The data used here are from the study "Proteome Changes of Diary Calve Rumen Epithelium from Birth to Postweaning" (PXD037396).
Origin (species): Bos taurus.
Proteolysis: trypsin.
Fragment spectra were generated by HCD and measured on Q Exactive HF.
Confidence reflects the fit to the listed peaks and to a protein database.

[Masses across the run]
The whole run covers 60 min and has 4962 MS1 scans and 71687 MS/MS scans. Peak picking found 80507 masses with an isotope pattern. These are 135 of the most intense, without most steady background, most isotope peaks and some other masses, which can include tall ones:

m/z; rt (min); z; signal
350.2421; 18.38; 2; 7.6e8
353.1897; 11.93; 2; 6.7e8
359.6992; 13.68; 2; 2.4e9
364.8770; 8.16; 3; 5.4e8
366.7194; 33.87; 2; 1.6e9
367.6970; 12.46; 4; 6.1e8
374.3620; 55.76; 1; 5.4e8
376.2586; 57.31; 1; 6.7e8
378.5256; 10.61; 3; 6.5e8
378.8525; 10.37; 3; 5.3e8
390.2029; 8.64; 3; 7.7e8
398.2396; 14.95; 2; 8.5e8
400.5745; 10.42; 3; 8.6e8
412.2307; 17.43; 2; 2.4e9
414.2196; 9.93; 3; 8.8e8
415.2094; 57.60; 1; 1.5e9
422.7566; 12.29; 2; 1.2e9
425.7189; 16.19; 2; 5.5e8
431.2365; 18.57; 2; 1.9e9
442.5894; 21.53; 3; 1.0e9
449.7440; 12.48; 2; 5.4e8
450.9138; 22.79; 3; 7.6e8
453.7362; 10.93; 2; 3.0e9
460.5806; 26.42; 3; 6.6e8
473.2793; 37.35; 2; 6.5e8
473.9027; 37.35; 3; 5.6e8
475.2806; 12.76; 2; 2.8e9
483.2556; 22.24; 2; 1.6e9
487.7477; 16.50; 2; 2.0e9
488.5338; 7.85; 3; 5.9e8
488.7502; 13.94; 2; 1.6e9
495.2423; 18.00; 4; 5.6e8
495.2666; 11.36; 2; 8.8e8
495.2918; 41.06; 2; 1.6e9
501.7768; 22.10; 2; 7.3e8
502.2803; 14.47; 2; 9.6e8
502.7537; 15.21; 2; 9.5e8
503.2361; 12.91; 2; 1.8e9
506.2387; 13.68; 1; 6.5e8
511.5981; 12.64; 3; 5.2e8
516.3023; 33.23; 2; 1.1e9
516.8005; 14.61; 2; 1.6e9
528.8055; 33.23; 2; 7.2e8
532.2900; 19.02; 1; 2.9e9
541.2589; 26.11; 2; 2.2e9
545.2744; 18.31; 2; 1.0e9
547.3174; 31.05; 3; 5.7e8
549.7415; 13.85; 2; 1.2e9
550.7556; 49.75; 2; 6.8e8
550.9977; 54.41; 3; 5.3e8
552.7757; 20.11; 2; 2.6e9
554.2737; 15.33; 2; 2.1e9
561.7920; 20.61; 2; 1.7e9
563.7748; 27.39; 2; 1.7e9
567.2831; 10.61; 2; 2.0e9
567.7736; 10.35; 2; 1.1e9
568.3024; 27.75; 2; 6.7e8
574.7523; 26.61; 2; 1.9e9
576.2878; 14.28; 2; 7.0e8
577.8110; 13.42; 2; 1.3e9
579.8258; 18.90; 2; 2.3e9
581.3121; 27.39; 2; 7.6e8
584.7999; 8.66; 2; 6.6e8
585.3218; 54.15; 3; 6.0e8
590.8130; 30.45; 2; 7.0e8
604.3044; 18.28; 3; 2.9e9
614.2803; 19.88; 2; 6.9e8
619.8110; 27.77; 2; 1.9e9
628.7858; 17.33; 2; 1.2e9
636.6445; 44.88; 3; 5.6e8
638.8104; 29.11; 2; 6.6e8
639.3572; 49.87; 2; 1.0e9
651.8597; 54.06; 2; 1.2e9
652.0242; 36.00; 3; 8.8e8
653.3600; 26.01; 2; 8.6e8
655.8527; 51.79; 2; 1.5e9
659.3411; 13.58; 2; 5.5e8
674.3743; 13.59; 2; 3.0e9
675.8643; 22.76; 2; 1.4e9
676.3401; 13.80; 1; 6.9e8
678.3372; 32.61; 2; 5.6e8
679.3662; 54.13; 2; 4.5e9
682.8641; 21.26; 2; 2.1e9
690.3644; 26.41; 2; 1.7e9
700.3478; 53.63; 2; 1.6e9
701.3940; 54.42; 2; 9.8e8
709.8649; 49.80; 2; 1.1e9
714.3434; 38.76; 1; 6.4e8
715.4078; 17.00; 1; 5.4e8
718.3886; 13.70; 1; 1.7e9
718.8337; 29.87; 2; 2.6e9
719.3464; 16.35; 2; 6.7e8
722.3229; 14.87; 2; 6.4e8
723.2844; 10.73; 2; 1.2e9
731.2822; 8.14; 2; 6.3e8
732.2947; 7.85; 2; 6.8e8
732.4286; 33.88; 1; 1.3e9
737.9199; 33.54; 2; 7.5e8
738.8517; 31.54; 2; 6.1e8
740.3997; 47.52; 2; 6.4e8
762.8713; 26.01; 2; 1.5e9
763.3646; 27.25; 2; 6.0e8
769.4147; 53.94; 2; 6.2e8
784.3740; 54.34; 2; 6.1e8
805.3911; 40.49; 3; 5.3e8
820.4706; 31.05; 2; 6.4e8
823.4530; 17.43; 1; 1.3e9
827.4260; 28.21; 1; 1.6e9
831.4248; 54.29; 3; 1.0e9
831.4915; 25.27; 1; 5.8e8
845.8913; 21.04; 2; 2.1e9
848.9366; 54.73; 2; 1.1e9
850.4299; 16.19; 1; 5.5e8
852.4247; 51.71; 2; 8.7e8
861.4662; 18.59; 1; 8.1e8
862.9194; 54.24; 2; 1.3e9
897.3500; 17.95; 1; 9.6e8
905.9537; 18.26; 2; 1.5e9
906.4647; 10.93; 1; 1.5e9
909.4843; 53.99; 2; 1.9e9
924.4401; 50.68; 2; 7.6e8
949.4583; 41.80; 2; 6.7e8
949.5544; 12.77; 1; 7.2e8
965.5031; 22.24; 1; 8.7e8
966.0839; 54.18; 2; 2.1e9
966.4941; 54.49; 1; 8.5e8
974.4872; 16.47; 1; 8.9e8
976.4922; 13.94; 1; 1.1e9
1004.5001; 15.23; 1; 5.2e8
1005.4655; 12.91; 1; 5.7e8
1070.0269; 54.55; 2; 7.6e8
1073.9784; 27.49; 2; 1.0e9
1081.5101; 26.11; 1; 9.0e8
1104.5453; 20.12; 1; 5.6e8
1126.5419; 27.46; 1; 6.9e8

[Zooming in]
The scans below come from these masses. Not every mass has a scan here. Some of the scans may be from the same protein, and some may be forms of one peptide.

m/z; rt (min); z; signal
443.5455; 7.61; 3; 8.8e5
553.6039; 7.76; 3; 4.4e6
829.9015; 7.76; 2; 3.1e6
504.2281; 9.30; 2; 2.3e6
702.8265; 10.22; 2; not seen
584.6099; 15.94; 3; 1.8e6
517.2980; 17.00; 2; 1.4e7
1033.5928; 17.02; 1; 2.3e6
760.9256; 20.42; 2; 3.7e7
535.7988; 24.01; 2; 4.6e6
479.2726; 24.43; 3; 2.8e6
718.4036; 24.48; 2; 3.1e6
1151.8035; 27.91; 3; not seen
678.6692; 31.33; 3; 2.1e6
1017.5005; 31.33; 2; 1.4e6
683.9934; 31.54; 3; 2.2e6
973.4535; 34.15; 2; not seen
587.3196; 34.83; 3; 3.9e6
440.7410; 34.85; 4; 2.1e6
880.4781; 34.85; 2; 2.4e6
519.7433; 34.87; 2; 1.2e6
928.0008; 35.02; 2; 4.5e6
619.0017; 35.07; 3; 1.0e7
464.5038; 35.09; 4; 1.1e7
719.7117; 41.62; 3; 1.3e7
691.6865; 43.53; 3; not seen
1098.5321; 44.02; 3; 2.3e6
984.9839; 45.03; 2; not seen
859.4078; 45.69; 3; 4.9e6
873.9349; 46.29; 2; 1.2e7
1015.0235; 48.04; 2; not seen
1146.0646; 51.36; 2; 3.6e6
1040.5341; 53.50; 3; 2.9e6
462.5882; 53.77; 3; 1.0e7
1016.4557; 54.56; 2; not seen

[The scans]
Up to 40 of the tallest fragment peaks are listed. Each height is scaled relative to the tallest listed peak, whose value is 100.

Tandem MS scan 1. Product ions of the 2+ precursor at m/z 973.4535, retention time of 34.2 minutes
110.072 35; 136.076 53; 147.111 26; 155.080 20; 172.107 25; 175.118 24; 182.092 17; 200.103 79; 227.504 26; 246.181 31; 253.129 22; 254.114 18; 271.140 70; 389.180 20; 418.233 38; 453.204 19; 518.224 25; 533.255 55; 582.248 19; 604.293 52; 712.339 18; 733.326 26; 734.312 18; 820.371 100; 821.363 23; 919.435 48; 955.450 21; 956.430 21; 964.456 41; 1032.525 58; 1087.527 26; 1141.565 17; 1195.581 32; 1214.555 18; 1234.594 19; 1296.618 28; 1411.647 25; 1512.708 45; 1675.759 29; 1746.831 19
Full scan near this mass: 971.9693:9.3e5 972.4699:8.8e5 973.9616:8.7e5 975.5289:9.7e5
Peptide candidates:
- QAAYTDTYLVSEAN[+0.9840]GDVK - 0.99
From: Collagen alpha-1(XVII) chain (COL17A1, A6QPB3)
Assigned peaks:
110.072 35 (?); 136.076 53 (immonium Y); 147.111 26 (y1); 155.080 20 (?); 172.107 25 (a2); 175.118 24 (?); 182.092 17 (b2-H2O); 200.103 79 (b2); 227.504 26 (?); 246.181 31 (y2); 253.129 22 (b3-H2O); 254.114 18 (b3-NH3); 271.140 70 (b3); 389.180 20 (?); 418.233 38 (y4); 453.204 19 (?); 518.224 25 (b5-NH3); 533.255 55 (y5); 582.248 19 (?); 604.293 52 (y6); 712.339 18 (?); 733.326 26 (y7); 734.312 18 (b7-NH3); 820.371 100 (y8); 821.363 23 (?); 919.435 48 (y9); 955.450 21 (?); 956.430 21 (?); 964.456 41 (parent-H2O 2+); 1032.525 58 (y10); 1087.527 26 (?); 1141.565 17 (?); 1195.581 32 (y11); 1214.555 18 (?); 1234.594 19 (?); 1296.618 28 (y12); 1411.647 25 (y13); 1512.708 45 (y14); 1675.759 29 (y15); 1746.831 19 (y16)

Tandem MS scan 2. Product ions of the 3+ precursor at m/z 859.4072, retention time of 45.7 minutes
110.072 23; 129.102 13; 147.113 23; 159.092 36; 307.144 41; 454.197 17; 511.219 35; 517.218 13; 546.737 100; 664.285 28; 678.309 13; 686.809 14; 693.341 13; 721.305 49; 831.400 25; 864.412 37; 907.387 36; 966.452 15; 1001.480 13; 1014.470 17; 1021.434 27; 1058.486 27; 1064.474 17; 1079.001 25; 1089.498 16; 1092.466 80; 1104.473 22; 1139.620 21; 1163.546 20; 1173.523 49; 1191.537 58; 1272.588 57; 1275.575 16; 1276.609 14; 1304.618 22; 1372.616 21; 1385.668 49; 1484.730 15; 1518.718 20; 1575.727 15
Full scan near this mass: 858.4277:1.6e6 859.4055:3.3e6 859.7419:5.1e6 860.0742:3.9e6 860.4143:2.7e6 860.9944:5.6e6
Peptide candidates:
- RC[+57.0215]EAFGWNAVIVDGHSVEELC[+57.0215]K - 0.99
From: Transketolase (TKT, Q6B855)
Assigned peaks:
110.072 23 (immonium H); 129.102 13 (y1-H2O); 147.113 23 (y1); 159.092 36 (immonium W); 307.144 41 (y2); 454.197 17 (b7 2+); 511.219 35 (b8 2+); 517.218 13 (b4); 546.737 100 (b9 2+); 664.285 28 (b5); 678.309 13 (y5); 686.809 14 (?); 693.341 13 (y12 2+); 721.305 49 (b6); 831.400 25 (?); 864.412 37 (y7); 907.387 36 (b7); 966.452 15 (?); 1001.480 13 (y8); 1014.470 17 (b18 2+); 1021.434 27 (b8); 1058.486 27 (y9); 1064.474 17 (a9); 1079.001 25 (b19 2+); 1089.498 16 (?); 1092.466 80 (b9); 1104.473 22 (?); 1139.620 21 (?); 1163.546 20 (a10); 1173.523 49 (y10); 1191.537 58 (b10); 1272.588 57 (y11); 1275.575 16 (?); 1276.609 14 (?); 1304.618 22 (b11); 1372.616 21 (?); 1385.668 49 (y12); 1484.730 15 (y13); 1518.718 20 (b13); 1575.727 15 (b14)

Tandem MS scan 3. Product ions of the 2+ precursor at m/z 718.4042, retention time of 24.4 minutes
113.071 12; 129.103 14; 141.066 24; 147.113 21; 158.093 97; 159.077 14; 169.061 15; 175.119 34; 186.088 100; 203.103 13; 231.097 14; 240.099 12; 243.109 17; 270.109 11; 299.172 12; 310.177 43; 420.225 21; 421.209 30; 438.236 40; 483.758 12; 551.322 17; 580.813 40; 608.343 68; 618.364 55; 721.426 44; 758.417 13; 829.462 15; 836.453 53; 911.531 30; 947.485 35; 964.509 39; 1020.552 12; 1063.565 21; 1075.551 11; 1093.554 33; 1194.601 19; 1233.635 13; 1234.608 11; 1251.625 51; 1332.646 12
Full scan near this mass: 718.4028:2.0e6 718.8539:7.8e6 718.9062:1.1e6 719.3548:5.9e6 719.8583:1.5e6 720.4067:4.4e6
Peptide candidates:
- AEPARPVGLEQLR - 0.90
From: Acireductone dioxygenase (ADI1, Q3ZBL1)
Assigned peaks:
113.071 12 (?); 129.103 14 (?); 141.066 24 (?); 147.113 21 (?); 158.093 97 (y1-NH3); 159.077 14 (?); 169.061 15 (?); 175.119 34 (y1); 186.088 100 (?); 203.103 13 (?); 231.097 14 (?); 240.099 12 (?); 243.109 17 (?); 270.109 11 (?); 299.172 12 (?); 310.177 43 (?); 420.225 21 (?); 421.209 30 (?); 438.236 40 (?); 483.758 12 (?); 551.322 17 (?); 580.813 40 (?); 608.343 68 (?); 618.364 55 (y11 2+); 721.426 44 (?); 758.417 13 (?); 829.462 15 (?); 836.453 53 (?); 911.531 30 (y8); 947.485 35 (?); 964.509 39 (?); 1020.552 12 (b10); 1063.565 21 (?); 1075.551 11 (?); 1093.554 33 (?); 1194.601 19 (?); 1233.635 13 (?); 1234.608 11 (?); 1251.625 51 (?); 1332.646 12 (?)

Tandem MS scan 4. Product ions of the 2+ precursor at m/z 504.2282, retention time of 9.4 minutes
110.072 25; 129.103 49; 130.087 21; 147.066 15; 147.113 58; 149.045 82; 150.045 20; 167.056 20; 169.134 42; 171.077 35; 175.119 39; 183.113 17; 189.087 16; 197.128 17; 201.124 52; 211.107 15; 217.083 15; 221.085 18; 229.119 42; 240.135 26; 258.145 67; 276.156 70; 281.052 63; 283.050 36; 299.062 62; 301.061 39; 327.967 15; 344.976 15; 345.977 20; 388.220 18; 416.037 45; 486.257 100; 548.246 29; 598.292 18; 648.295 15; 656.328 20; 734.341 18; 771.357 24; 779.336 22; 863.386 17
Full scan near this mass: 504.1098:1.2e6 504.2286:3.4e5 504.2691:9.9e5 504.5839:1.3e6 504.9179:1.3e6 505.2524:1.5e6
Peptide candidates:
- VEMASGEER - 0.90
From: Microtubule-associated protein 4 (MAP4, P36225)
Assigned peaks:
110.072 25 (?); 129.103 49 (?); 130.087 21 (?); 147.066 15 (?); 147.113 58 (?); 149.045 82 (?); 150.045 20 (?); 167.056 20 (?); 169.134 42 (?); 171.077 35 (?); 175.119 39 (y1); 183.113 17 (?); 189.087 16 (?); 197.128 17 (?); 201.124 52 (a2); 211.107 15 (b2-H2O); 217.083 15 (?); 221.085 18 (?); 229.119 42 (b2); 240.135 26 (?); 258.145 67 (?); 276.156 70 (?); 281.052 63 (?); 283.050 36 (?); 299.062 62 (?); 301.061 39 (?); 327.967 15 (?); 344.976 15 (?); 345.977 20 (?); 388.220 18 (?); 416.037 45 (?); 486.257 100 (?); 548.246 29 (?); 598.292 18 (?); 648.295 15 (y6); 656.328 20 (?); 734.341 18 (?); 771.357 24 (?); 779.336 22 (y7); 863.386 17 (?)

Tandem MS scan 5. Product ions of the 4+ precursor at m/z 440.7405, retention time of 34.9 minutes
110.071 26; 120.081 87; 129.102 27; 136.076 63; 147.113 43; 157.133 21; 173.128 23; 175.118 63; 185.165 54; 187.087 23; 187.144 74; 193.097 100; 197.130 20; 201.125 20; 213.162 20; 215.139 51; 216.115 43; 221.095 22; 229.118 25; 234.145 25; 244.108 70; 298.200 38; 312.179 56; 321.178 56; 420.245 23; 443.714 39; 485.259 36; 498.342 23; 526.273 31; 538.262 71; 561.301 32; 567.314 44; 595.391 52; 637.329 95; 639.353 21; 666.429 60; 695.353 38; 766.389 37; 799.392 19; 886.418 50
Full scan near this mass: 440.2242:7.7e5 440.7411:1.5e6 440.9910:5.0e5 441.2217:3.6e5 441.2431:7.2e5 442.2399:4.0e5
Peptide candidates:
- AGHFDKEIVPVFVSSK - 0.90
From: Acetyl-Coenzyme A acetyltransferase 2 (ACAT2, Q1JPB6)
Assigned peaks:
110.071 26 (immonium H); 120.081 87 (immonium F); 129.102 27 (y1-H2O); 136.076 63 (?); 147.113 43 (y1); 157.133 21 (?); 173.128 23 (?); 175.118 63 (?); 185.165 54 (?); 187.087 23 (?); 187.144 74 (?); 193.097 100 (?); 197.130 20 (?); 201.125 20 (?); 213.162 20 (?); 215.139 51 (?); 216.115 43 (?); 221.095 22 (?); 229.118 25 (?); 234.145 25 (y2); 244.108 70 (?); 298.200 38 (?); 312.179 56 (?); 321.178 56 (y3); 420.245 23 (y4); 443.714 39 (?); 485.259 36 (?); 498.342 23 (?); 526.273 31 (?); 538.262 71 (?); 561.301 32 (?); 567.314 44 (y5); 595.391 52 (?); 637.329 95 (?); 639.353 21 (?); 666.429 60 (?); 695.353 38 (?); 766.389 37 (?); 799.392 19 (?); 886.418 50 (?)

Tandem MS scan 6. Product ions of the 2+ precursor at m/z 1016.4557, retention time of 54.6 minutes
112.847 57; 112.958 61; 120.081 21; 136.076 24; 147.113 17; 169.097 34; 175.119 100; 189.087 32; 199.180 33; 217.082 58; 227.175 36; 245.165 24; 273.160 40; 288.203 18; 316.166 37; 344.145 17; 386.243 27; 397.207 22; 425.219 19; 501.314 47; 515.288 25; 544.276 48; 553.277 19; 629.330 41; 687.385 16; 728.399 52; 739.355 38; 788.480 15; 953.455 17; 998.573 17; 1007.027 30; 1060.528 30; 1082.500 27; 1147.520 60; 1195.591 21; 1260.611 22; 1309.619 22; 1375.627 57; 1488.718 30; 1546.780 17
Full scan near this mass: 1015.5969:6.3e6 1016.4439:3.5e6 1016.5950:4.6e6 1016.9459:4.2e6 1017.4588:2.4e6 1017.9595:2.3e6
Peptide candidates:
- SELDDYNLEDVWQFMK - 0.99
From: Collagen alpha-1(XVII) chain (COL17A1, A6QPB3)
Assigned peaks:
112.847 57 (?); 112.958 61 (?); 120.081 21 (immonium F); 136.076 24 (immonium Y); 147.113 17 (y1); 169.097 34 (?); 175.119 100 (?); 189.087 32 (a2); 199.180 33 (?); 217.082 58 (b2); 227.175 36 (?); 245.165 24 (?); 273.160 40 (?); 288.203 18 (?); 316.166 37 (?); 344.145 17 (int. LDD); 386.243 27 (?); 397.207 22 (?); 425.219 19 (y3); 501.314 47 (?); 515.288 25 (?); 544.276 48 (?); 553.277 19 (y4); 629.330 41 (?); 687.385 16 (?); 728.399 52 (?); 739.355 38 (y5); 788.480 15 (?); 953.455 17 (y7); 998.573 17 (?); 1007.027 30 (?); 1060.528 30 (?); 1082.500 27 (y8); 1147.520 60 (?); 1195.591 21 (y9); 1260.611 22 (?); 1309.619 22 (y10); 1375.627 57 (?); 1488.718 30 (?); 1546.780 17 (?)

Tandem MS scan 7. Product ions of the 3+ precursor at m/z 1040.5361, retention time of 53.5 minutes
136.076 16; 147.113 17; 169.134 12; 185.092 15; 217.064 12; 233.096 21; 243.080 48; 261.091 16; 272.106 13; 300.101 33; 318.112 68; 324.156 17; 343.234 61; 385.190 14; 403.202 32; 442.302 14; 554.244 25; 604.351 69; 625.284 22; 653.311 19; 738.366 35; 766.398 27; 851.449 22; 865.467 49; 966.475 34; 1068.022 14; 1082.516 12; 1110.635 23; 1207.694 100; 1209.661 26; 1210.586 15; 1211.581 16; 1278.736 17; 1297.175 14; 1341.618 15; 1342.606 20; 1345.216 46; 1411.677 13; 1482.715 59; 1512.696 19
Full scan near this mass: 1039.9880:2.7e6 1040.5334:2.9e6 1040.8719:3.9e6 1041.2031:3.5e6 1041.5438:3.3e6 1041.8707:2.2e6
Peptide candidates:
- EMGLPPETEAILDKDMAAPPETEVIVPVK - 0.90
From: Microtubule-associated protein 4 (MAP4, P36225)
Assigned peaks:
136.076 16 (?); 147.113 17 (y1); 169.134 12 (?); 185.092 15 (?); 217.064 12 (?); 233.096 21 (a2); 243.080 48 (b2-H2O); 261.091 16 (b2); 272.106 13 (?); 300.101 33 (b3-H2O); 318.112 68 (b3); 324.156 17 (int. PPE); 343.234 61 (y3); 385.190 14 (?); 403.202 32 (?); 442.302 14 (y4); 554.244 25 (int. PPETE); 604.351 69 (y11 2+); 625.284 22 (int. PPETEA); 653.311 19 (int. PPETEV); 738.366 35 (?); 766.398 27 (?); 851.449 22 (?); 865.467 49 (?); 966.475 34 (?); 1068.022 14 (?); 1082.516 12 (?); 1110.635 23 (y10); 1207.694 100 (y11); 1209.661 26 (?); 1210.586 15 (?); 1211.581 16 (?); 1278.736 17 (y12); 1297.175 14 (?); 1341.618 15 (?); 1342.606 20 (?); 1345.216 46 (y25 2+); 1411.677 13 (?); 1482.715 59 (?); 1512.696 19 (?)

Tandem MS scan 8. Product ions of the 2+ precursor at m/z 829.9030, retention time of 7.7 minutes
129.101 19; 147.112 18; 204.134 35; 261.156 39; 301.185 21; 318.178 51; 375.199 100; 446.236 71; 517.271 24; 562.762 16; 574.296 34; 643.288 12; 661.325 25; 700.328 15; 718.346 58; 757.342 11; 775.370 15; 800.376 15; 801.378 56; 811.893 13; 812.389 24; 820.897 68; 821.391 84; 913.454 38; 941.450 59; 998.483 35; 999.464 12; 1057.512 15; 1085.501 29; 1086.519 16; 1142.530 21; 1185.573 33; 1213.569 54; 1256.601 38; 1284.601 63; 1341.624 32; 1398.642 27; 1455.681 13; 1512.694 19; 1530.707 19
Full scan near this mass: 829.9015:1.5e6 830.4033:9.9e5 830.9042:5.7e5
Peptide candidates:
- RGGGGGGGSGGALGSGAAGGGGK - 0.99
From: Collagen alpha-1(XVII) chain (COL17A1, A6QPB3)
Assigned peaks:
129.101 19 (y1-H2O); 147.112 18 (y1); 204.134 35 (y2); 261.156 39 (y3); 301.185 21 (?); 318.178 51 (y4); 375.199 100 (y5); 446.236 71 (y6); 517.271 24 (y7); 562.762 16 (b16-H2O 2+); 574.296 34 (y8); 643.288 12 (b9); 661.325 25 (y9); 700.328 15 (y10-H2O); 718.346 58 (y10); 757.342 11 (b11); 775.370 15 (?); 800.376 15 (?); 801.378 56 (?); 811.893 13 (?); 812.389 24 (?); 820.897 68 (parent-H2O 2+); 821.391 84 (parent-NH3 2+); 913.454 38 (a13); 941.450 59 (b13); 998.483 35 (b14); 999.464 12 (?); 1057.512 15 (a15); 1085.501 29 (b15); 1086.519 16 (y15-NH3); 1142.530 21 (b16); 1185.573 33 (a17); 1213.569 54 (b17); 1256.601 38 (y18-H2O); 1284.601 63 (b18); 1341.624 32 (b19); 1398.642 27 (b20); 1455.681 13 (b21); 1512.694 19 (b22); 1530.707 19 (?)

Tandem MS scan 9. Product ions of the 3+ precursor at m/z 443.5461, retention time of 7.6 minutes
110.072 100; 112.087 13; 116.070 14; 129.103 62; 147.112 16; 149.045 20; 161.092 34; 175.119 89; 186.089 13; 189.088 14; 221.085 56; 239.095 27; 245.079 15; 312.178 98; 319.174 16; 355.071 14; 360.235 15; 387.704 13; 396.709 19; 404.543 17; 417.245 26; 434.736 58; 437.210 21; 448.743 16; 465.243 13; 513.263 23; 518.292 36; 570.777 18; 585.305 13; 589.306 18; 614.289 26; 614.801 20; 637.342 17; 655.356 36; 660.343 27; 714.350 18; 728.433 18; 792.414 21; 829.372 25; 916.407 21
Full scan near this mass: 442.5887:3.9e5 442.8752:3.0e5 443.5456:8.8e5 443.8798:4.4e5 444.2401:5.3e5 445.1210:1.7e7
Peptide candidates:
- TSDEVVDRDHR - 0.99
From: Taxilin alpha (TXLNA, E1BGS4)
Assigned peaks:
110.072 100 (immonium H); 112.087 13 (immonium R-NH3); 116.070 14 (?); 129.103 62 (?); 147.112 16 (?); 149.045 20 (?); 161.092 34 (a2); 175.119 89 (y1); 186.089 13 (?); 189.088 14 (b2); 221.085 56 (?); 239.095 27 (?); 245.079 15 (?); 312.178 98 (y2); 319.174 16 (?); 355.071 14 (?); 360.235 15 (?); 387.704 13 (?); 396.709 19 (?); 404.543 17 (?); 417.245 26 (?); 434.736 58 (?); 437.210 21 (?); 448.743 16 (y7 2+); 465.243 13 (?); 513.263 23 (y8 2+); 518.292 36 (?); 570.777 18 (y9 2+); 585.305 13 (?); 589.306 18 (?); 614.289 26 (y10 2+); 614.801 20 (?); 637.342 17 (?); 655.356 36 (?); 660.343 27 (?); 714.350 18 (?); 728.433 18 (?); 792.414 21 (?); 829.372 25 (?); 916.407 21 (?)

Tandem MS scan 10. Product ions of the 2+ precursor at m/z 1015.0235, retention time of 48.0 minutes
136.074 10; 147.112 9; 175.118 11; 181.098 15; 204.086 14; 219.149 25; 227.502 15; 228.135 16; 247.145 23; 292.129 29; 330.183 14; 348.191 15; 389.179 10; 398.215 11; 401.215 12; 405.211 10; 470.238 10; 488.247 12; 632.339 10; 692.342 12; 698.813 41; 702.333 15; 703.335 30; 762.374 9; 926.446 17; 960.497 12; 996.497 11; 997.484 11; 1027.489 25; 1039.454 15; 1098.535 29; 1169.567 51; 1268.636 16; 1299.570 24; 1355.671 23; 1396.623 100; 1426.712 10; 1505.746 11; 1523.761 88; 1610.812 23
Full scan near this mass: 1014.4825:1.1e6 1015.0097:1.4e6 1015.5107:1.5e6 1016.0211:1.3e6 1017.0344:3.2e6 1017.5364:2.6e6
Peptide candidates:
- VFTASPASVAATSFSEDTLK - 0.90
From: Collagen alpha-1(XVII) chain (COL17A1, A6QPB3)
Assigned peaks:
136.074 10 (?); 147.112 9 (y1); 175.118 11 (?); 181.098 15 (?); 204.086 14 (?); 219.149 25 (a2); 227.502 15 (?); 228.135 16 (?); 247.145 23 (b2); 292.129 29 (?); 330.183 14 (b3-H2O); 348.191 15 (b3); 389.179 10 (?); 398.215 11 (?); 401.215 12 (b4-H2O); 405.211 10 (?); 470.238 10 (?); 488.247 12 (b5-H2O); 632.339 10 (?); 692.342 12 (y6); 698.813 41 (?); 702.333 15 (?); 703.335 30 (?); 762.374 9 (y15 2+); 926.446 17 (y8); 960.497 12 (?); 996.497 11 (?); 997.484 11 (?); 1027.489 25 (y9); 1039.454 15 (?); 1098.535 29 (y10); 1169.567 51 (y11); 1268.636 16 (y12); 1299.570 24 (?); 1355.671 23 (y13); 1396.623 100 (?); 1426.712 10 (y14); 1505.746 11 (y15-H2O); 1523.761 88 (y15); 1610.812 23 (y16)
Apparently also in the isolation window: YQLNLPPYPDTEC[+57.0215]VYR (2+, m/z 1014.48): 175.118 -> y1 | 292.129 -> b2 | 405.211 -> b3 | 632.339 -> b5 | 1039.454 -> y8 | 1299.570 -> y10 | 1396.623 -> y11

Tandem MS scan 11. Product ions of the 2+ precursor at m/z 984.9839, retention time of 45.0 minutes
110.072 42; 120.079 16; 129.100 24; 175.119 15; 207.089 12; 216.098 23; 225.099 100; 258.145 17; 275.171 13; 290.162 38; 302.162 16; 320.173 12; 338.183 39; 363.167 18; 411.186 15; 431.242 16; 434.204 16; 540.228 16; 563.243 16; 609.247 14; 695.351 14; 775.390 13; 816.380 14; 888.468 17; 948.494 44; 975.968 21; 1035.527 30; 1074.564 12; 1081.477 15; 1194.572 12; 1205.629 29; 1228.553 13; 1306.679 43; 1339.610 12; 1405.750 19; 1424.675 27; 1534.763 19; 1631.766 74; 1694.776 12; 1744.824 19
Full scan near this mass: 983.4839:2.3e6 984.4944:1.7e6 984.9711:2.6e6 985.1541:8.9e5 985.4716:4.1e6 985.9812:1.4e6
Peptide candidates:
- HSLPTDEDSVLEELEQK - 0.90
From: Microtubule-associated protein 4 (MAP4, P36225)
Assigned peaks:
110.072 42 (immonium H); 120.079 16 (?); 129.100 24 (?); 175.119 15 (?); 207.089 12 (b2-H2O); 216.098 23 (?); 225.099 100 (b2); 258.145 17 (y2-NH3); 275.171 13 (y2); 290.162 38 (?); 302.162 16 (?); 320.173 12 (b3-H2O); 338.183 39 (b3); 363.167 18 (?); 411.186 15 (?); 431.242 16 (?); 434.204 16 (?); 540.228 16 (?); 563.243 16 (?); 609.247 14 (?); 695.351 14 (?); 775.390 13 (y6); 816.380 14 (y14 2+); 888.468 17 (y7); 948.494 44 (?); 975.968 21 (parent-H2O 2+); 1035.527 30 (?); 1074.564 12 (y9); 1081.477 15 (b10); 1194.572 12 (b11); 1205.629 29 (?); 1228.553 13 (?); 1306.679 43 (?); 1339.610 12 (?); 1405.750 19 (?); 1424.675 27 (?); 1534.763 19 (?); 1631.766 74 (y14); 1694.776 12 (b15); 1744.824 19 (y15)

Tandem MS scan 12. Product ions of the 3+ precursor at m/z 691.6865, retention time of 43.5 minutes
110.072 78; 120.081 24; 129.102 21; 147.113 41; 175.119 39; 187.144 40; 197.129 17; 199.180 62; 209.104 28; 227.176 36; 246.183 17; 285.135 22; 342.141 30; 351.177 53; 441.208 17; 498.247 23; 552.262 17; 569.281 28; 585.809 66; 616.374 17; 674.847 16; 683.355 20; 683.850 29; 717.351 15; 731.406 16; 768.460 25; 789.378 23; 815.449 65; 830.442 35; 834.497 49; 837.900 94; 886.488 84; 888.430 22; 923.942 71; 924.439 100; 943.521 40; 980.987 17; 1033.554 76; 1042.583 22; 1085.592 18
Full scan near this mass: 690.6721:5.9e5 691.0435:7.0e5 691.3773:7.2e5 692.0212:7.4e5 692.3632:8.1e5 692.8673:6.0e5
Peptide candidates:
- ILATPPEEDAPSVDITNIR + a sodium ion in place of a proton (+21.982 Da) (site open) - 0.40
- other - 0.60
From: Transketolase (TKT, Q6B855), if the peptide is right
Assigned peaks:
110.072 78 (?); 120.081 24 (?); 129.102 21 (?); 147.113 41 (?); 175.119 39 (y1); 187.144 40 (?); 197.129 17 (?); 199.180 62 (a2); 209.104 28 (?); 227.176 36 (b2); 246.183 17 (?); 285.135 22 (?); 342.141 30 (?); 351.177 53 (?); 441.208 17 (?); 498.247 23 (?); 552.262 17 (?); 569.281 28 (?); 585.809 66 (?); 616.374 17 (y5); 674.847 16 (?); 683.355 20 (?); 683.850 29 (?); 717.351 15 (?); 731.406 16 (y6); 768.460 25 (?); 789.378 23 (y14 2+); 815.449 65 (?); 830.442 35 (?); 834.497 49 (?); 837.900 94 (y15 2+); 886.488 84 (?); 888.430 22 (y16 2+); 923.942 71 (y17 2+); 924.439 100 (y17 2+ isotope); 943.521 40 (?); 980.987 17 (?); 1033.554 76 (?); 1042.583 22 (?); 1085.592 18 (y10)

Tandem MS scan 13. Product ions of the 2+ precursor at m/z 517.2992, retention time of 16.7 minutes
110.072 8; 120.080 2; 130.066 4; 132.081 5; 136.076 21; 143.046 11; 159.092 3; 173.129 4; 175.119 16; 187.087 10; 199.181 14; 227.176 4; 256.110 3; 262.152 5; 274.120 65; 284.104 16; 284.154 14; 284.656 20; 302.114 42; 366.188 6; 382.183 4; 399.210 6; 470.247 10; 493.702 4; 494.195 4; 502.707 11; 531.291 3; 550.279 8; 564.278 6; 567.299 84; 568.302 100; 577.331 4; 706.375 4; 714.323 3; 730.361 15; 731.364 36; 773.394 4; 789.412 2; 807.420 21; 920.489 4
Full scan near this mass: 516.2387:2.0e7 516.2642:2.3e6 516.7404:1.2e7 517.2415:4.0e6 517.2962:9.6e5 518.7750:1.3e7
Peptide candidates:
- IITETVTTR - 0.90
From: Collagen alpha-1(XVII) chain (COL17A1, A6QPB3)
Assigned peaks:
110.072 8 (?); 120.080 2 (?); 130.066 4 (?); 132.081 5 (?); 136.076 21 (?); 143.046 11 (?); 159.092 3 (?); 173.129 4 (?); 175.119 16 (y1); 187.087 10 (?); 199.181 14 (a2); 227.176 4 (b2); 256.110 3 (?); 262.152 5 (?); 274.120 65 (?); 284.104 16 (?); 284.154 14 (?); 284.656 20 (?); 302.114 42 (?); 366.188 6 (?); 382.183 4 (?); 399.210 6 (?); 470.247 10 (?); 493.702 4 (?); 494.195 4 (?); 502.707 11 (?); 531.291 3 (?); 550.279 8 (?); 564.278 6 (?); 567.299 84 (?); 568.302 100 (?); 577.331 4 (y5); 706.375 4 (y6); 714.323 3 (?); 730.361 15 (?); 731.364 36 (?); 773.394 4 (?); 789.412 2 (y7-H2O); 807.420 21 (y7); 920.489 4 (?)
Apparently also in the isolation window: DWYPAHSR (2+, m/z 516.24): 262.152 -> y2 | 302.114 -> b2 | 399.210 -> y3 | 470.247 -> y4 | 567.299 -> y5 | 730.361 -> y6

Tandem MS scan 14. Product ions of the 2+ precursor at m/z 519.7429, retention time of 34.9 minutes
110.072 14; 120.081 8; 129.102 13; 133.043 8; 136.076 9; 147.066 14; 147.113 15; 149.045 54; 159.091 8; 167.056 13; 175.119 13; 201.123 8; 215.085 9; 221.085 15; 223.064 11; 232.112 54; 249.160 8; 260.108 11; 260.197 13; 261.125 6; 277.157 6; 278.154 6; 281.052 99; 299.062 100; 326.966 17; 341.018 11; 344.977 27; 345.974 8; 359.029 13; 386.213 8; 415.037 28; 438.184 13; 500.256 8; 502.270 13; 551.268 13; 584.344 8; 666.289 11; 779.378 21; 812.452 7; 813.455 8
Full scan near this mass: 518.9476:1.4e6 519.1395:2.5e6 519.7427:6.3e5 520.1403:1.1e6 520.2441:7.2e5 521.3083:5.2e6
Peptide candidates:
- C[+57.0215]VIDIC[+57.0215]MK - 0.99
From: Eukaryotic translation initiation factor 3 subunit D (EIF3D, Q3T122)
Assigned peaks:
110.072 14 (?); 120.081 8 (?); 129.102 13 (y1-H2O); 133.043 8 (a1); 136.076 9 (?); 147.066 14 (?); 147.113 15 (y1); 149.045 54 (?); 159.091 8 (?); 167.056 13 (?); 175.119 13 (?); 201.123 8 (?); 215.085 9 (?); 221.085 15 (?); 223.064 11 (?); 232.112 54 (a2); 249.160 8 (?); 260.108 11 (b2); 260.197 13 (?); 261.125 6 (y2-NH3); 277.157 6 (?); 278.154 6 (y2); 281.052 99 (?); 299.062 100 (?); 326.966 17 (?); 341.018 11 (?); 344.977 27 (?); 345.974 8 (?); 359.029 13 (?); 386.213 8 (?); 415.037 28 (?); 438.184 13 (y3); 500.256 8 (?); 502.270 13 (?); 551.268 13 (y4); 584.344 8 (?); 666.289 11 (y5); 779.378 21 (y6); 812.452 7 (?); 813.455 8 (?)

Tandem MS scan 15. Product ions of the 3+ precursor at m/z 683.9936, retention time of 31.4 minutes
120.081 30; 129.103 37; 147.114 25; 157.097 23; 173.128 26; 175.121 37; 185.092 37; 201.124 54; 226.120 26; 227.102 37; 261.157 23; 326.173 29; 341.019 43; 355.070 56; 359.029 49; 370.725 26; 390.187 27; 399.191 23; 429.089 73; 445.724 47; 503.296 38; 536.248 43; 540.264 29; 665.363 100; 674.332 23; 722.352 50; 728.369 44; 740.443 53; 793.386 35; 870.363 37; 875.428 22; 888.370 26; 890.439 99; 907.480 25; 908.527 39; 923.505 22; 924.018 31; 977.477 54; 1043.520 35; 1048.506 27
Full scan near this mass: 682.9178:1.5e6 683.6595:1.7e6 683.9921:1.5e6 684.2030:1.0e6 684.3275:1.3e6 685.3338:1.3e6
Peptide candidates: no peptide assigned

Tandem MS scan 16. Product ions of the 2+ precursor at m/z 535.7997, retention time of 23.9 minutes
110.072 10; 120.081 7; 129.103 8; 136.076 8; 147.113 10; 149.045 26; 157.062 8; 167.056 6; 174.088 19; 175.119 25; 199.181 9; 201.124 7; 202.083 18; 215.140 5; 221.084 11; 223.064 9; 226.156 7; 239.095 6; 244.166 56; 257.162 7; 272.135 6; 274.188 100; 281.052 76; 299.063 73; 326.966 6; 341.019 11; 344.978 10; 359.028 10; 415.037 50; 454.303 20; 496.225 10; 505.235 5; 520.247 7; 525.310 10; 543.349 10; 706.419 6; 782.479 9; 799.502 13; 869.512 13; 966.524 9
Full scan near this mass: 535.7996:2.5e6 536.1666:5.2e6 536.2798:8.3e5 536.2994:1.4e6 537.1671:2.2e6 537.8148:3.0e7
Peptide candidates:
- NSSNTLPIPK - 0.99
From: Collagen alpha-1(XVII) chain (COL17A1, A6QPB3)
Assigned peaks:
110.072 10 (?); 120.081 7 (?); 129.103 8 (y1-H2O); 136.076 8 (?); 147.113 10 (y1); 149.045 26 (?); 157.062 8 (?); 167.056 6 (?); 174.088 19 (a2); 175.119 25 (?); 199.181 9 (?); 201.124 7 (?); 202.083 18 (b2); 215.140 5 (?); 221.084 11 (?); 223.064 9 (?); 226.156 7 (y2-H2O); 239.095 6 (?); 244.166 56 (y2); 257.162 7 (?); 272.135 6 (?); 274.188 100 (?); 281.052 76 (?); 299.063 73 (?); 326.966 6 (?); 341.019 11 (?); 344.978 10 (?); 359.028 10 (?); 415.037 50 (?); 454.303 20 (y4); 496.225 10 (?); 505.235 5 (?); 520.247 7 (?); 525.310 10 (?); 543.349 10 (?); 706.419 6 (?); 782.479 9 (y7); 799.502 13 (?); 869.512 13 (y8); 966.524 9 (?)

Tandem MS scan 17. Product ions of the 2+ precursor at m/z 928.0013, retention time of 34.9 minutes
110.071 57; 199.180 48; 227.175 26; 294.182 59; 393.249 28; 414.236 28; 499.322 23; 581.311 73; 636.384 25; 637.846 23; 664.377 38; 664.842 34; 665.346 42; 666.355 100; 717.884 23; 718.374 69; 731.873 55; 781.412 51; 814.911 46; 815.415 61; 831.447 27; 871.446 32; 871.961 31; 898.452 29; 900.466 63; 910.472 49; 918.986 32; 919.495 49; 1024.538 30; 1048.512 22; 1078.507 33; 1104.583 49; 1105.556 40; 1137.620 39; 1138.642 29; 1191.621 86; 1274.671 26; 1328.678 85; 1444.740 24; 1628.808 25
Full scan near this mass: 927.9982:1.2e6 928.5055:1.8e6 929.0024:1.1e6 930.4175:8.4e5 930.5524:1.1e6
Peptide candidates:
- ILGSGVHSSSVLHGMVFK - 0.99
From: T-complex protein 1 subunit theta (CCT8, Q3ZCI9)
Assigned peaks:
110.071 57 (immonium H); 199.180 48 (a2); 227.175 26 (b2); 294.182 59 (y2); 393.249 28 (y3); 414.236 28 (?); 499.322 23 (?); 581.311 73 (y5); 636.384 25 (a7); 637.846 23 (b13 2+); 664.377 38 (b7); 664.842 34 (y12 2+); 665.346 42 (y12 2+ isotope); 666.355 100 (b14 2+); 717.884 23 (?); 718.374 69 (y6); 731.873 55 (b15 2+); 781.412 51 (b16 2+); 814.911 46 (y16 2+); 815.415 61 (y16 2+ isotope); 831.447 27 (y7); 871.446 32 (y17 2+); 871.961 31 (?); 898.452 29 (?); 900.466 63 (?); 910.472 49 (?); 918.986 32 (parent-H2O 2+); 919.495 49 (parent-NH3 2+); 1024.538 30 (b11); 1048.512 22 (?); 1078.507 33 (?); 1104.583 49 (y10); 1105.556 40 (?); 1137.620 39 (b12); 1138.642 29 (?); 1191.621 86 (y11); 1274.671 26 (b13); 1328.678 85 (y12); 1444.740 24 (b15-H2O); 1628.808 25 (y16)

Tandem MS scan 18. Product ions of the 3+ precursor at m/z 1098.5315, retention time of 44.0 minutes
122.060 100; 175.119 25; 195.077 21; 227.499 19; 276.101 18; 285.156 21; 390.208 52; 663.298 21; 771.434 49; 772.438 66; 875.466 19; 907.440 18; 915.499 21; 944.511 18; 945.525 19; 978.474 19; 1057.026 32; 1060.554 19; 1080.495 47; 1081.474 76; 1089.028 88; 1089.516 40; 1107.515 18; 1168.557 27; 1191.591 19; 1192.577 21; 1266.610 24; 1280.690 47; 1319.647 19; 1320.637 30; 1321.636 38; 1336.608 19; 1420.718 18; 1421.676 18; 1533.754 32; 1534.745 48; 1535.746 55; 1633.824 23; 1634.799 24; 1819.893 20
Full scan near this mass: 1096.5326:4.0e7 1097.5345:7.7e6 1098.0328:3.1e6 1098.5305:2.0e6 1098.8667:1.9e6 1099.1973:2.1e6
Peptide candidates:
- FSEAEVVPVPVKDMETAQTQEATSEDSQLK - 0.90
From: Microtubule-associated protein 4 (MAP4, P36225)
Assigned peaks:
122.060 100 (?); 175.119 25 (?); 195.077 21 (?); 227.499 19 (?); 276.101 18 (?); 285.156 21 (?); 390.208 52 (?); 663.298 21 (b6); 771.434 49 (?); 772.438 66 (?); 875.466 19 (?); 907.440 18 (y8); 915.499 21 (?); 944.511 18 (?); 945.525 19 (?); 978.474 19 (y9); 1057.026 32 (?); 1060.554 19 (?); 1080.495 47 (?); 1081.474 76 (?); 1089.028 88 (?); 1089.516 40 (y10-H2O); 1107.515 18 (y10); 1168.557 27 (y21 2+); 1191.591 19 (?); 1192.577 21 (?); 1266.610 24 (y23 2+); 1280.690 47 (?); 1319.647 19 (?); 1320.637 30 (?); 1321.636 38 (?); 1336.608 19 (y12); 1420.718 18 (?); 1421.676 18 (y26-NH3 2+); 1533.754 32 (?); 1534.745 48 (?); 1535.746 55 (?); 1633.824 23 (?); 1634.799 24 (?); 1819.893 20 (?)

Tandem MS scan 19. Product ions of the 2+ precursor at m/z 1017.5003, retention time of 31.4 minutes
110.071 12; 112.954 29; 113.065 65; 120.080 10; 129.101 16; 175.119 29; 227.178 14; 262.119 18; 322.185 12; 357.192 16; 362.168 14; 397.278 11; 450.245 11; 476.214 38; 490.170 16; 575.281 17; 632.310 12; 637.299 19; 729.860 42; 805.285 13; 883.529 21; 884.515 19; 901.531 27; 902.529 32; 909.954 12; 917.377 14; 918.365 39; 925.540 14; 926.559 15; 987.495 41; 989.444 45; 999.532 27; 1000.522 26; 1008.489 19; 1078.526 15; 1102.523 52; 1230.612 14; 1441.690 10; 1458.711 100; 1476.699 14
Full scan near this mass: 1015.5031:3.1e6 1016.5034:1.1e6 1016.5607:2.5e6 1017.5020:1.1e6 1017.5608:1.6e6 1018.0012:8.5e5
Peptide candidates:
- ALHQYTLEPSEKPFDMK - 0.90
From: Coatomer subunit gamma-2 (COPG2, A2VE21)
Assigned peaks:
110.071 12 (immonium H); 112.954 29 (?); 113.065 65 (?); 120.080 10 (immonium F); 129.101 16 (y1-H2O); 175.119 29 (?); 227.178 14 (?); 262.119 18 (?); 322.185 12 (b3); 357.192 16 (?); 362.168 14 (?); 397.278 11 (?); 450.245 11 (b4); 476.214 38 (?); 490.170 16 (?); 575.281 17 (?); 632.310 12 (?); 637.299 19 (y5); 729.860 42 (?); 805.285 13 (?); 883.529 21 (?); 884.515 19 (?); 901.531 27 (?); 902.529 32 (?); 909.954 12 (?); 917.377 14 (?); 918.365 39 (?); 925.540 14 (?); 926.559 15 (?); 987.495 41 (?); 989.444 45 (?); 999.532 27 (?); 1000.522 26 (?); 1008.489 19 (parent-H2O 2+); 1078.526 15 (y9); 1102.523 52 (?); 1230.612 14 (?); 1441.690 10 (?); 1458.711 100 (?); 1476.699 14 (?)

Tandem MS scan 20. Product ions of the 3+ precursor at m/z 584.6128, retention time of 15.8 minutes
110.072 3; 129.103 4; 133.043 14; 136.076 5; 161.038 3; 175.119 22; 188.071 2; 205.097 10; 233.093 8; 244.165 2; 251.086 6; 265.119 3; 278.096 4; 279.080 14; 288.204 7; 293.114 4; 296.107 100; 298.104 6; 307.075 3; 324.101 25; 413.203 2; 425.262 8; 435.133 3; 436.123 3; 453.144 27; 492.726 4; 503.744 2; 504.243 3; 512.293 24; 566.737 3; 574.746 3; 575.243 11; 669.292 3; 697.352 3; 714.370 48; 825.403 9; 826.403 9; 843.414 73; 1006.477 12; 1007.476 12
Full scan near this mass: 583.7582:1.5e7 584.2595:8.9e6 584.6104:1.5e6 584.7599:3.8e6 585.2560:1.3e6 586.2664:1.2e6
Peptide candidates: unassigned
Several fragments fit a peptide of similar m/z: C[+57.0215]YEMASHLR (2+, m/z 583.76): 175.119 -> y1 | 288.204 -> y2 | 324.101 -> b2 | 425.262 -> y3 | 453.144 -> b3 | 512.293 -> y4 | 714.370 -> y6 | 843.414 -> y7 | 1006.477 -> y8

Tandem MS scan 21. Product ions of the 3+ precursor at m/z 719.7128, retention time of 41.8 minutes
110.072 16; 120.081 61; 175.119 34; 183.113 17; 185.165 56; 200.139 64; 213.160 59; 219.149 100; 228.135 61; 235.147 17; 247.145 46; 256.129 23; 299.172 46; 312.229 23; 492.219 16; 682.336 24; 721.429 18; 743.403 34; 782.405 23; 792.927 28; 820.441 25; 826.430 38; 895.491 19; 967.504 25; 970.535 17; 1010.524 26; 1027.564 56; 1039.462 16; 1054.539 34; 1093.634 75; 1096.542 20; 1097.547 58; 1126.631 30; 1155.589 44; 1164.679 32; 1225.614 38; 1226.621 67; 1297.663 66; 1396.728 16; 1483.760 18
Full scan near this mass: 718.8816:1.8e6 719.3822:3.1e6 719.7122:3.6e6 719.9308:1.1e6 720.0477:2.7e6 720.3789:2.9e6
Compared with scan 10, the neutral mass is about 128.08 Da heavier. The peaks in common include scan 10's b2. Moved by the same mass: scan 10's y6 to 820.441 (y7 here), y8 to 1054.539 (y9 here), y9 to 1155.589 (y10 here), y10 to 1226.621 (y11 here), y11 to 1297.663 (y12 here).
Peptide candidates:
- VFTASPASVAATSFSEDTLKK - 0.99
From: Collagen alpha-1(XVII) chain (COL17A1, A6QPB3)
Assigned peaks:
110.072 16 (?); 120.081 61 (immonium F); 175.119 34 (?); 183.113 17 (?); 185.165 56 (?); 200.139 64 (?); 213.160 59 (?); 219.149 100 (a2); 228.135 61 (?); 235.147 17 (?); 247.145 46 (b2); 256.129 23 (int. ASP); 299.172 46 (?); 312.229 23 (?); 492.219 16 (?); 682.336 24 (?); 721.429 18 (?); 743.403 34 (?); 782.405 23 (?); 792.927 28 (?); 820.441 25 (y7); 826.430 38 (y16 2+); 895.491 19 (?); 967.504 25 (y8); 970.535 17 (?); 1010.524 26 (?); 1027.564 56 (?); 1039.462 16 (?); 1054.539 34 (y9); 1093.634 75 (?); 1096.542 20 (?); 1097.547 58 (?); 1126.631 30 (?); 1155.589 44 (y10); 1164.679 32 (?); 1225.614 38 (?); 1226.621 67 (y11); 1297.663 66 (y12); 1396.728 16 (y13); 1483.760 18 (y14)

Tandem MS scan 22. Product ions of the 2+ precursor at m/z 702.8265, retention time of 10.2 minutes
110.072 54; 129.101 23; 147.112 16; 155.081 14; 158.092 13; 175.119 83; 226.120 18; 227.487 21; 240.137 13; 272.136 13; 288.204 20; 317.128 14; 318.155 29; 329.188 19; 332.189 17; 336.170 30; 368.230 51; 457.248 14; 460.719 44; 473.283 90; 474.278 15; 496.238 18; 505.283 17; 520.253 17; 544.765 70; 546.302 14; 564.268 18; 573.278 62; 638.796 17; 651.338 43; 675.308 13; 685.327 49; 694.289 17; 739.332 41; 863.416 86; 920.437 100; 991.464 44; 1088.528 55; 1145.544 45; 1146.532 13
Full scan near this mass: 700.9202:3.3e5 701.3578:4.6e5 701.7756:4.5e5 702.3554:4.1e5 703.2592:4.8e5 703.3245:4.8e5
Peptide candidates:
- GAMGPAGPDGHQGPR - 0.99
From: Collagen alpha-1(XVII) chain (COL17A1, A6QPB3)
Assigned peaks:
110.072 54 (immonium H); 129.101 23 (?); 147.112 16 (?); 155.081 14 (int. GP); 158.092 13 (y1-NH3); 175.119 83 (y1); 226.120 18 (int. GPA); 227.487 21 (?); 240.137 13 (?); 272.136 13 (?); 288.204 20 (?); 317.128 14 (b4); 318.155 29 (?); 329.188 19 (y3); 332.189 17 (?); 336.170 30 (?); 368.230 51 (?); 457.248 14 (y4); 460.719 44 (y9 2+); 473.283 90 (?); 474.278 15 (?); 496.238 18 (y10 2+); 505.283 17 (?); 520.253 17 (?); 544.765 70 (y11 2+); 546.302 14 (?); 564.268 18 (y12-H2O 2+); 573.278 62 (y12 2+); 638.796 17 (y13 2+); 651.338 43 (y6); 675.308 13 (?); 685.327 49 (?); 694.289 17 (?); 739.332 41 (?); 863.416 86 (y8); 920.437 100 (y9); 991.464 44 (y10); 1088.528 55 (y11); 1145.544 45 (y12); 1146.532 13 (?)

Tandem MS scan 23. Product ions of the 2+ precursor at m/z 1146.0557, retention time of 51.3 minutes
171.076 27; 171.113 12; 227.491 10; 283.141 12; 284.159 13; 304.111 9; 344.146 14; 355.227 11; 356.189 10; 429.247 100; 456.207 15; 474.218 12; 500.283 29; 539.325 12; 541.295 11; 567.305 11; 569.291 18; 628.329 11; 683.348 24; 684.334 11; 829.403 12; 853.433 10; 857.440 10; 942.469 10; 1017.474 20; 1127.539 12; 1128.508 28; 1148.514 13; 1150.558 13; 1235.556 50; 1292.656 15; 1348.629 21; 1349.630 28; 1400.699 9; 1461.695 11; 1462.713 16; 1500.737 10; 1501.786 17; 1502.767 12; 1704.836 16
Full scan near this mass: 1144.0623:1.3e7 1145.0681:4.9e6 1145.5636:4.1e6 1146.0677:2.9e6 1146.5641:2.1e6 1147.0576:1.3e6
Peptide candidates:
- AVTDSINQLISMC[+57.0215]TQQAPGQK as its M+1 isotope - 0.85
- other - 0.15
From: Talin 1 (TLN1, A0AAA9RW41)
Assigned peaks:
171.076 27 (?); 171.113 12 (b2); 227.491 10 (?); 283.141 12 (int. PGQ); 284.159 13 (?); 304.111 9 (int. TDS); 344.146 14 (?); 355.227 11 (?); 356.189 10 (int. INQ); 429.247 100 (y4); 456.207 15 (b5-H2O); 474.218 12 (b5); 500.283 29 (y5); 539.325 12 (?); 541.295 11 (?); 567.305 11 (?); 569.291 18 (b6-H2O); 628.329 11 (y6); 683.348 24 (b7-H2O); 684.334 11 (?); 829.403 12 (b8); 853.433 10 (?); 857.440 10 (y8); 942.469 10 (?); 1017.474 20 (y9); 1127.539 12 (?); 1128.508 28 (?); 1148.514 13 (y10); 1150.558 13 (?); 1235.556 50 (y11); 1292.656 15 (?); 1348.629 21 (y12); 1349.630 28 (y12 isotope); 1400.699 9 (?); 1461.695 11 (y13); 1462.713 16 (?); 1500.737 10 (?); 1501.786 17 (?); 1502.767 12 (?); 1704.836 16 (?)

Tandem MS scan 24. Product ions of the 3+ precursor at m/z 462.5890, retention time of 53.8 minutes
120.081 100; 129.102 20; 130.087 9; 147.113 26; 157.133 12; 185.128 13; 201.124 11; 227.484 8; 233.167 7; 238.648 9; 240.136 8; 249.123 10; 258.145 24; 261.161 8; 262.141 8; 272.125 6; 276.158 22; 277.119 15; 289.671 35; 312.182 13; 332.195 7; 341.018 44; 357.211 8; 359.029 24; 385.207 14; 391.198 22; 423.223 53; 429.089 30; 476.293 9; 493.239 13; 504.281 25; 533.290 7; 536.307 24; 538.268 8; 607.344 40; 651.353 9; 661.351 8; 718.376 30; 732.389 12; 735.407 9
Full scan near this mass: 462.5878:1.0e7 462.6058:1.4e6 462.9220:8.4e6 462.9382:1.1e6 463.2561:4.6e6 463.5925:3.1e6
Peptide candidates:
- FKDIFQAIFEK - 0.99
From: Isocitrate dehydrogenase [NADP], mitochondrial (IDH2, Q04467)
Assigned peaks:
120.081 100 (immonium F); 129.102 20 (y1-H2O); 130.087 9 (y1-NH3); 147.113 26 (y1); 157.133 12 (int. AI-CO); 185.128 13 (int. AI); 201.124 11 (?); 227.484 8 (?); 233.167 7 (int. IF-CO); 238.648 9 (?); 240.136 8 (?); 249.123 10 (int. FE-CO); 258.145 24 (y2-H2O); 261.161 8 (int. IF); 262.141 8 (?); 272.125 6 (?); 276.158 22 (y2); 277.119 15 (int. FE); 289.671 35 (?); 312.182 13 (?); 332.195 7 (int. AIF); 341.018 44 (?); 357.211 8 (int. KDI); 359.029 24 (?); 385.207 14 (?); 391.198 22 (b3); 423.223 53 (y3); 429.089 30 (?); 476.293 9 (?); 493.239 13 (?); 504.281 25 (b4); 533.290 7 (?); 536.307 24 (y4); 538.268 8 (?); 607.344 40 (y5); 651.353 9 (b5); 661.351 8 (?); 718.376 30 (y6-NH3); 732.389 12 (?); 735.407 9 (y6)

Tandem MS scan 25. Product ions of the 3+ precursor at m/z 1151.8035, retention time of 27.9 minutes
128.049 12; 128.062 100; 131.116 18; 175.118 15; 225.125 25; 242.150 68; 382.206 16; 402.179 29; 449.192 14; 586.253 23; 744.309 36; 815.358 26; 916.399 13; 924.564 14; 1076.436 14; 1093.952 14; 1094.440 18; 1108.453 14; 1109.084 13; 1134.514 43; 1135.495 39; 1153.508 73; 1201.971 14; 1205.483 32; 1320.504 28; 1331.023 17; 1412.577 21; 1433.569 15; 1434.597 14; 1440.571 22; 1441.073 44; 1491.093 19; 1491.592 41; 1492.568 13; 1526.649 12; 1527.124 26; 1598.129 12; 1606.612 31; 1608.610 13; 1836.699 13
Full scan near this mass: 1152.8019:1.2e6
Peptide candidates:
- IQC[+57.0215]ATGYEQSEHNVC[+57.0215]QDIDEC[+57.0215]TAGTHNC[+57.0215]R - 0.99
From: EGF-containing fibulin-like extracellular matrix protein 1 (EFEMP1, A0A3Q1MIU1)
Assigned peaks:
128.049 12 (?); 128.062 100 (?); 131.116 18 (?); 175.118 15 (y1); 225.125 25 (b2-NH3); 242.150 68 (b2); 382.206 16 (?); 402.179 29 (b3); 449.192 14 (y3); 586.253 23 (y4); 744.309 36 (y6); 815.358 26 (y7); 916.399 13 (y8); 924.564 14 (?); 1076.436 14 (y9); 1093.952 14 (y18 2+); 1094.440 18 (?); 1108.453 14 (?); 1109.084 13 (?); 1134.514 43 (?); 1135.495 39 (?); 1153.508 73 (?); 1201.971 14 (y20 2+); 1205.483 32 (y10); 1320.504 28 (y11); 1331.023 17 (?); 1412.577 21 (?); 1433.569 15 (y12); 1434.597 14 (b25 2+); 1440.571 22 (y24 2+); 1441.073 44 (y24 2+ isotope); 1491.093 19 (y25 2+); 1491.592 41 (y25 2+ isotope); 1492.568 13 (?); 1526.649 12 (?); 1527.124 26 (?); 1598.129 12 (y27-NH3 2+); 1606.612 31 (y27 2+); 1608.610 13 (?); 1836.699 13 (y15)

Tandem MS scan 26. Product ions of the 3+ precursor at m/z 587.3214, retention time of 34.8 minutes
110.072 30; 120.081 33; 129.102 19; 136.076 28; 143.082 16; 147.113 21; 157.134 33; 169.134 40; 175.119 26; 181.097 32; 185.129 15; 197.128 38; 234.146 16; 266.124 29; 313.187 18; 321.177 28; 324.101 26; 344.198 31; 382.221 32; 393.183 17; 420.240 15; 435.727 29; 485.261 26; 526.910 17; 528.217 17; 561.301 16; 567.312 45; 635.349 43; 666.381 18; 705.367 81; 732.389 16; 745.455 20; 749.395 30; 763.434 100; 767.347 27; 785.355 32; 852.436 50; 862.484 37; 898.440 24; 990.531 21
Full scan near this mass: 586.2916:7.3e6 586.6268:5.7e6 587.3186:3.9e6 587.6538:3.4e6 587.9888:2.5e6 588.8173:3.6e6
The same neutral mass as scan 5, in a different charge state and at about the same time. The peaks in common include scan 5's y1, y2, y3, y4 and y5.
Peptide candidates:
- AGHFDKEIVPVFVSSK - 0.99
From: Acetyl-Coenzyme A acetyltransferase 2 (ACAT2, Q1JPB6)
Assigned peaks:
110.072 30 (immonium H); 120.081 33 (immonium F); 129.102 19 (y1-H2O); 136.076 28 (?); 143.082 16 (?); 147.113 21 (y1); 157.134 33 (?); 169.134 40 (int. VP-CO); 175.119 26 (?); 181.097 32 (?); 185.129 15 (?); 197.128 38 (int. VP); 234.146 16 (y2); 266.124 29 (b3); 313.187 18 (?); 321.177 28 (y3); 324.101 26 (?); 344.198 31 (int. PVF); 382.221 32 (y7 2+); 393.183 17 (b7 2+); 420.240 15 (y4); 435.727 29 (?); 485.261 26 (?); 526.910 17 (?); 528.217 17 (b5); 561.301 16 (?); 567.312 45 (y5); 635.349 43 (?); 666.381 18 (y6); 705.367 81 (?); 732.389 16 (?); 745.455 20 (?); 749.395 30 (?); 763.434 100 (y7); 767.347 27 (b7-H2O); 785.355 32 (b7); 852.436 50 (?); 862.484 37 (?); 898.440 24 (b8); 990.531 21 (?)

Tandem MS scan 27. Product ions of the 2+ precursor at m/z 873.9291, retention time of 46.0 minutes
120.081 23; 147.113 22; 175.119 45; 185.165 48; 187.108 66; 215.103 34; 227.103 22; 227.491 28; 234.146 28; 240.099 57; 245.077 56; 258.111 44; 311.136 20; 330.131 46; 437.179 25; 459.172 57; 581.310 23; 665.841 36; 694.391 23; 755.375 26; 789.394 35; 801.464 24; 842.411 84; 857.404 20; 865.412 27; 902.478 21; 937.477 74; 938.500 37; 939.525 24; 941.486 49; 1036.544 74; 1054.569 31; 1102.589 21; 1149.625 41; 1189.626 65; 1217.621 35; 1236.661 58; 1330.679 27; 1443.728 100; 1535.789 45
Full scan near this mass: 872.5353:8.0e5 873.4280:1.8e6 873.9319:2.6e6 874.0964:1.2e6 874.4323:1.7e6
Peptide candidates:
- DVDEVSSLLHTSVMSK - 0.99
From: T-complex protein 1 subunit theta (CCT8, Q3ZCI9)
Assigned peaks:
120.081 23 (?); 147.113 22 (y1); 175.119 45 (?); 185.165 48 (?); 187.108 66 (a2); 215.103 34 (b2); 227.103 22 (?); 227.491 28 (?); 234.146 28 (y2); 240.099 57 (?); 245.077 56 (?); 258.111 44 (?); 311.136 20 (?); 330.131 46 (b3); 437.179 25 (?); 459.172 57 (b4); 581.310 23 (?); 665.841 36 (?); 694.391 23 (?); 755.375 26 (?); 789.394 35 (y7); 801.464 24 (?); 842.411 84 (?); 857.404 20 (?); 865.412 27 (?); 902.478 21 (y8); 937.477 74 (?); 938.500 37 (?); 939.525 24 (?); 941.486 49 (?); 1036.544 74 (?); 1054.569 31 (?); 1102.589 21 (y10); 1149.625 41 (?); 1189.626 65 (y11); 1217.621 35 (?); 1236.661 58 (?); 1330.679 27 (?); 1443.728 100 (?); 1535.789 45 (?)
Apparently also in the isolation window: EQASGIVSFEQPEYLVSSGEHVAR (3+, m/z 873.76): 175.119 -> y1 | 258.111 -> b2 | 755.375 -> y7 | 842.411 -> y8 | 941.486 -> y9 | 1054.569 -> y10 | 1217.621 -> y11 | 1443.728 -> y13

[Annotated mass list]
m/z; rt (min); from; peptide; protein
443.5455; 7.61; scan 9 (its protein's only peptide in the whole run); TSDEVVDRDHR; TXLNA (rests on one peptide)
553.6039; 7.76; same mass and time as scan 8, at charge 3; RGGGGGGGSGGALGSGAAGGGGK; COL17A1
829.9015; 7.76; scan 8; RGGGGGGGSGGALGSGAAGGGGK; COL17A1
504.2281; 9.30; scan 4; VEMASGEER; MAP4
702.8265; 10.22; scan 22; GAMGPAGPDGHQGPR; COL17A1
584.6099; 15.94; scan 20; no label; -
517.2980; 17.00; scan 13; IITETVTTR; COL17A1
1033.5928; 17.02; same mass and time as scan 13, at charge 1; IITETVTTR; COL17A1
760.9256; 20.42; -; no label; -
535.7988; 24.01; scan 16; NSSNTLPIPK; COL17A1
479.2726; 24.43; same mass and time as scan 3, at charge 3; AEPARPVGLEQLR; ADI1
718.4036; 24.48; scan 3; AEPARPVGLEQLR; ADI1
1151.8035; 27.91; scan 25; IQC[+57.0215]ATGYEQSEHNVC[+57.0215]QDIDEC[+57.0215]TAGTHNC[+57.0215]R; EFEMP1
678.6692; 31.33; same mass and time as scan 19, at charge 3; ALHQYTLEPSEKPFDMK; COPG2
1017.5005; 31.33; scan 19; ALHQYTLEPSEKPFDMK; COPG2
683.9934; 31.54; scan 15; no label; -
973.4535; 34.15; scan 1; QAAYTDTYLVSEAN[+0.9840]GDVK; COL17A1
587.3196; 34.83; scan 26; AGHFDKEIVPVFVSSK; ACAT2
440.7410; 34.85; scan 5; AGHFDKEIVPVFVSSK; ACAT2
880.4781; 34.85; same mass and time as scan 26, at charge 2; AGHFDKEIVPVFVSSK; ACAT2
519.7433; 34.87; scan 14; C[+57.0215]VIDIC[+57.0215]MK; EIF3D
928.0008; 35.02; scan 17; ILGSGVHSSSVLHGMVFK; CCT8
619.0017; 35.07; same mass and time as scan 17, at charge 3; ILGSGVHSSSVLHGMVFK; CCT8
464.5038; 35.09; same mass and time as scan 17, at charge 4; ILGSGVHSSSVLHGMVFK; CCT8
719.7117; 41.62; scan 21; VFTASPASVAATSFSEDTLKK; COL17A1
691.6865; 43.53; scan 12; ILATPPEEDAPSVDITNIR + a sodium ion in place of a proton (+21.982 Da) (site open) (only a guess); TKT, if the peptide is right
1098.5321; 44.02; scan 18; FSEAEVVPVPVKDMETAQTQEATSEDSQLK; MAP4
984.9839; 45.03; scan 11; HSLPTDEDSVLEELEQK; MAP4
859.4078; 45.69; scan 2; RC[+57.0215]EAFGWNAVIVDGHSVEELC[+57.0215]K; TKT
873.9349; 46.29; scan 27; DVDEVSSLLHTSVMSK; CCT8
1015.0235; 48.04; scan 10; VFTASPASVAATSFSEDTLK; COL17A1
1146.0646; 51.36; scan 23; AVTDSINQLISMC[+57.0215]TQQAPGQK as its M+1 isotope; TLN1
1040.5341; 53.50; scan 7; EMGLPPETEAILDKDMAAPPETEVIVPVK; MAP4
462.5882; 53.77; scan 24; FKDIFQAIFEK; IDH2
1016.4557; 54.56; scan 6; SELDDYNLEDVWQFMK; COL17A1

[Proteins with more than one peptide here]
- Scans 1, 6, 8, 10, 13, 16, 21 and 22: 8 peptides of Collagen alpha-1(XVII) chain (COL17A1, A6QPB3). These scans cover residues 18-26, 179-188, 371-391, 394-411, 431-453, 544-559 and 734-748 of its 1473 residues.
- Scans 4, 7, 11 and 18: 4 peptides of Microtubule-associated protein 4 (MAP4, P36225). These scans cover residues 227-235, 423-451, 528-557 and 583-599 of its 1072 residues.
- Scans 17 and 27: 2 peptides of T-complex protein 1 subunit theta (CCT8, Q3ZCI9). These scans cover residues 156-171 and 207-224 of its 548 residues.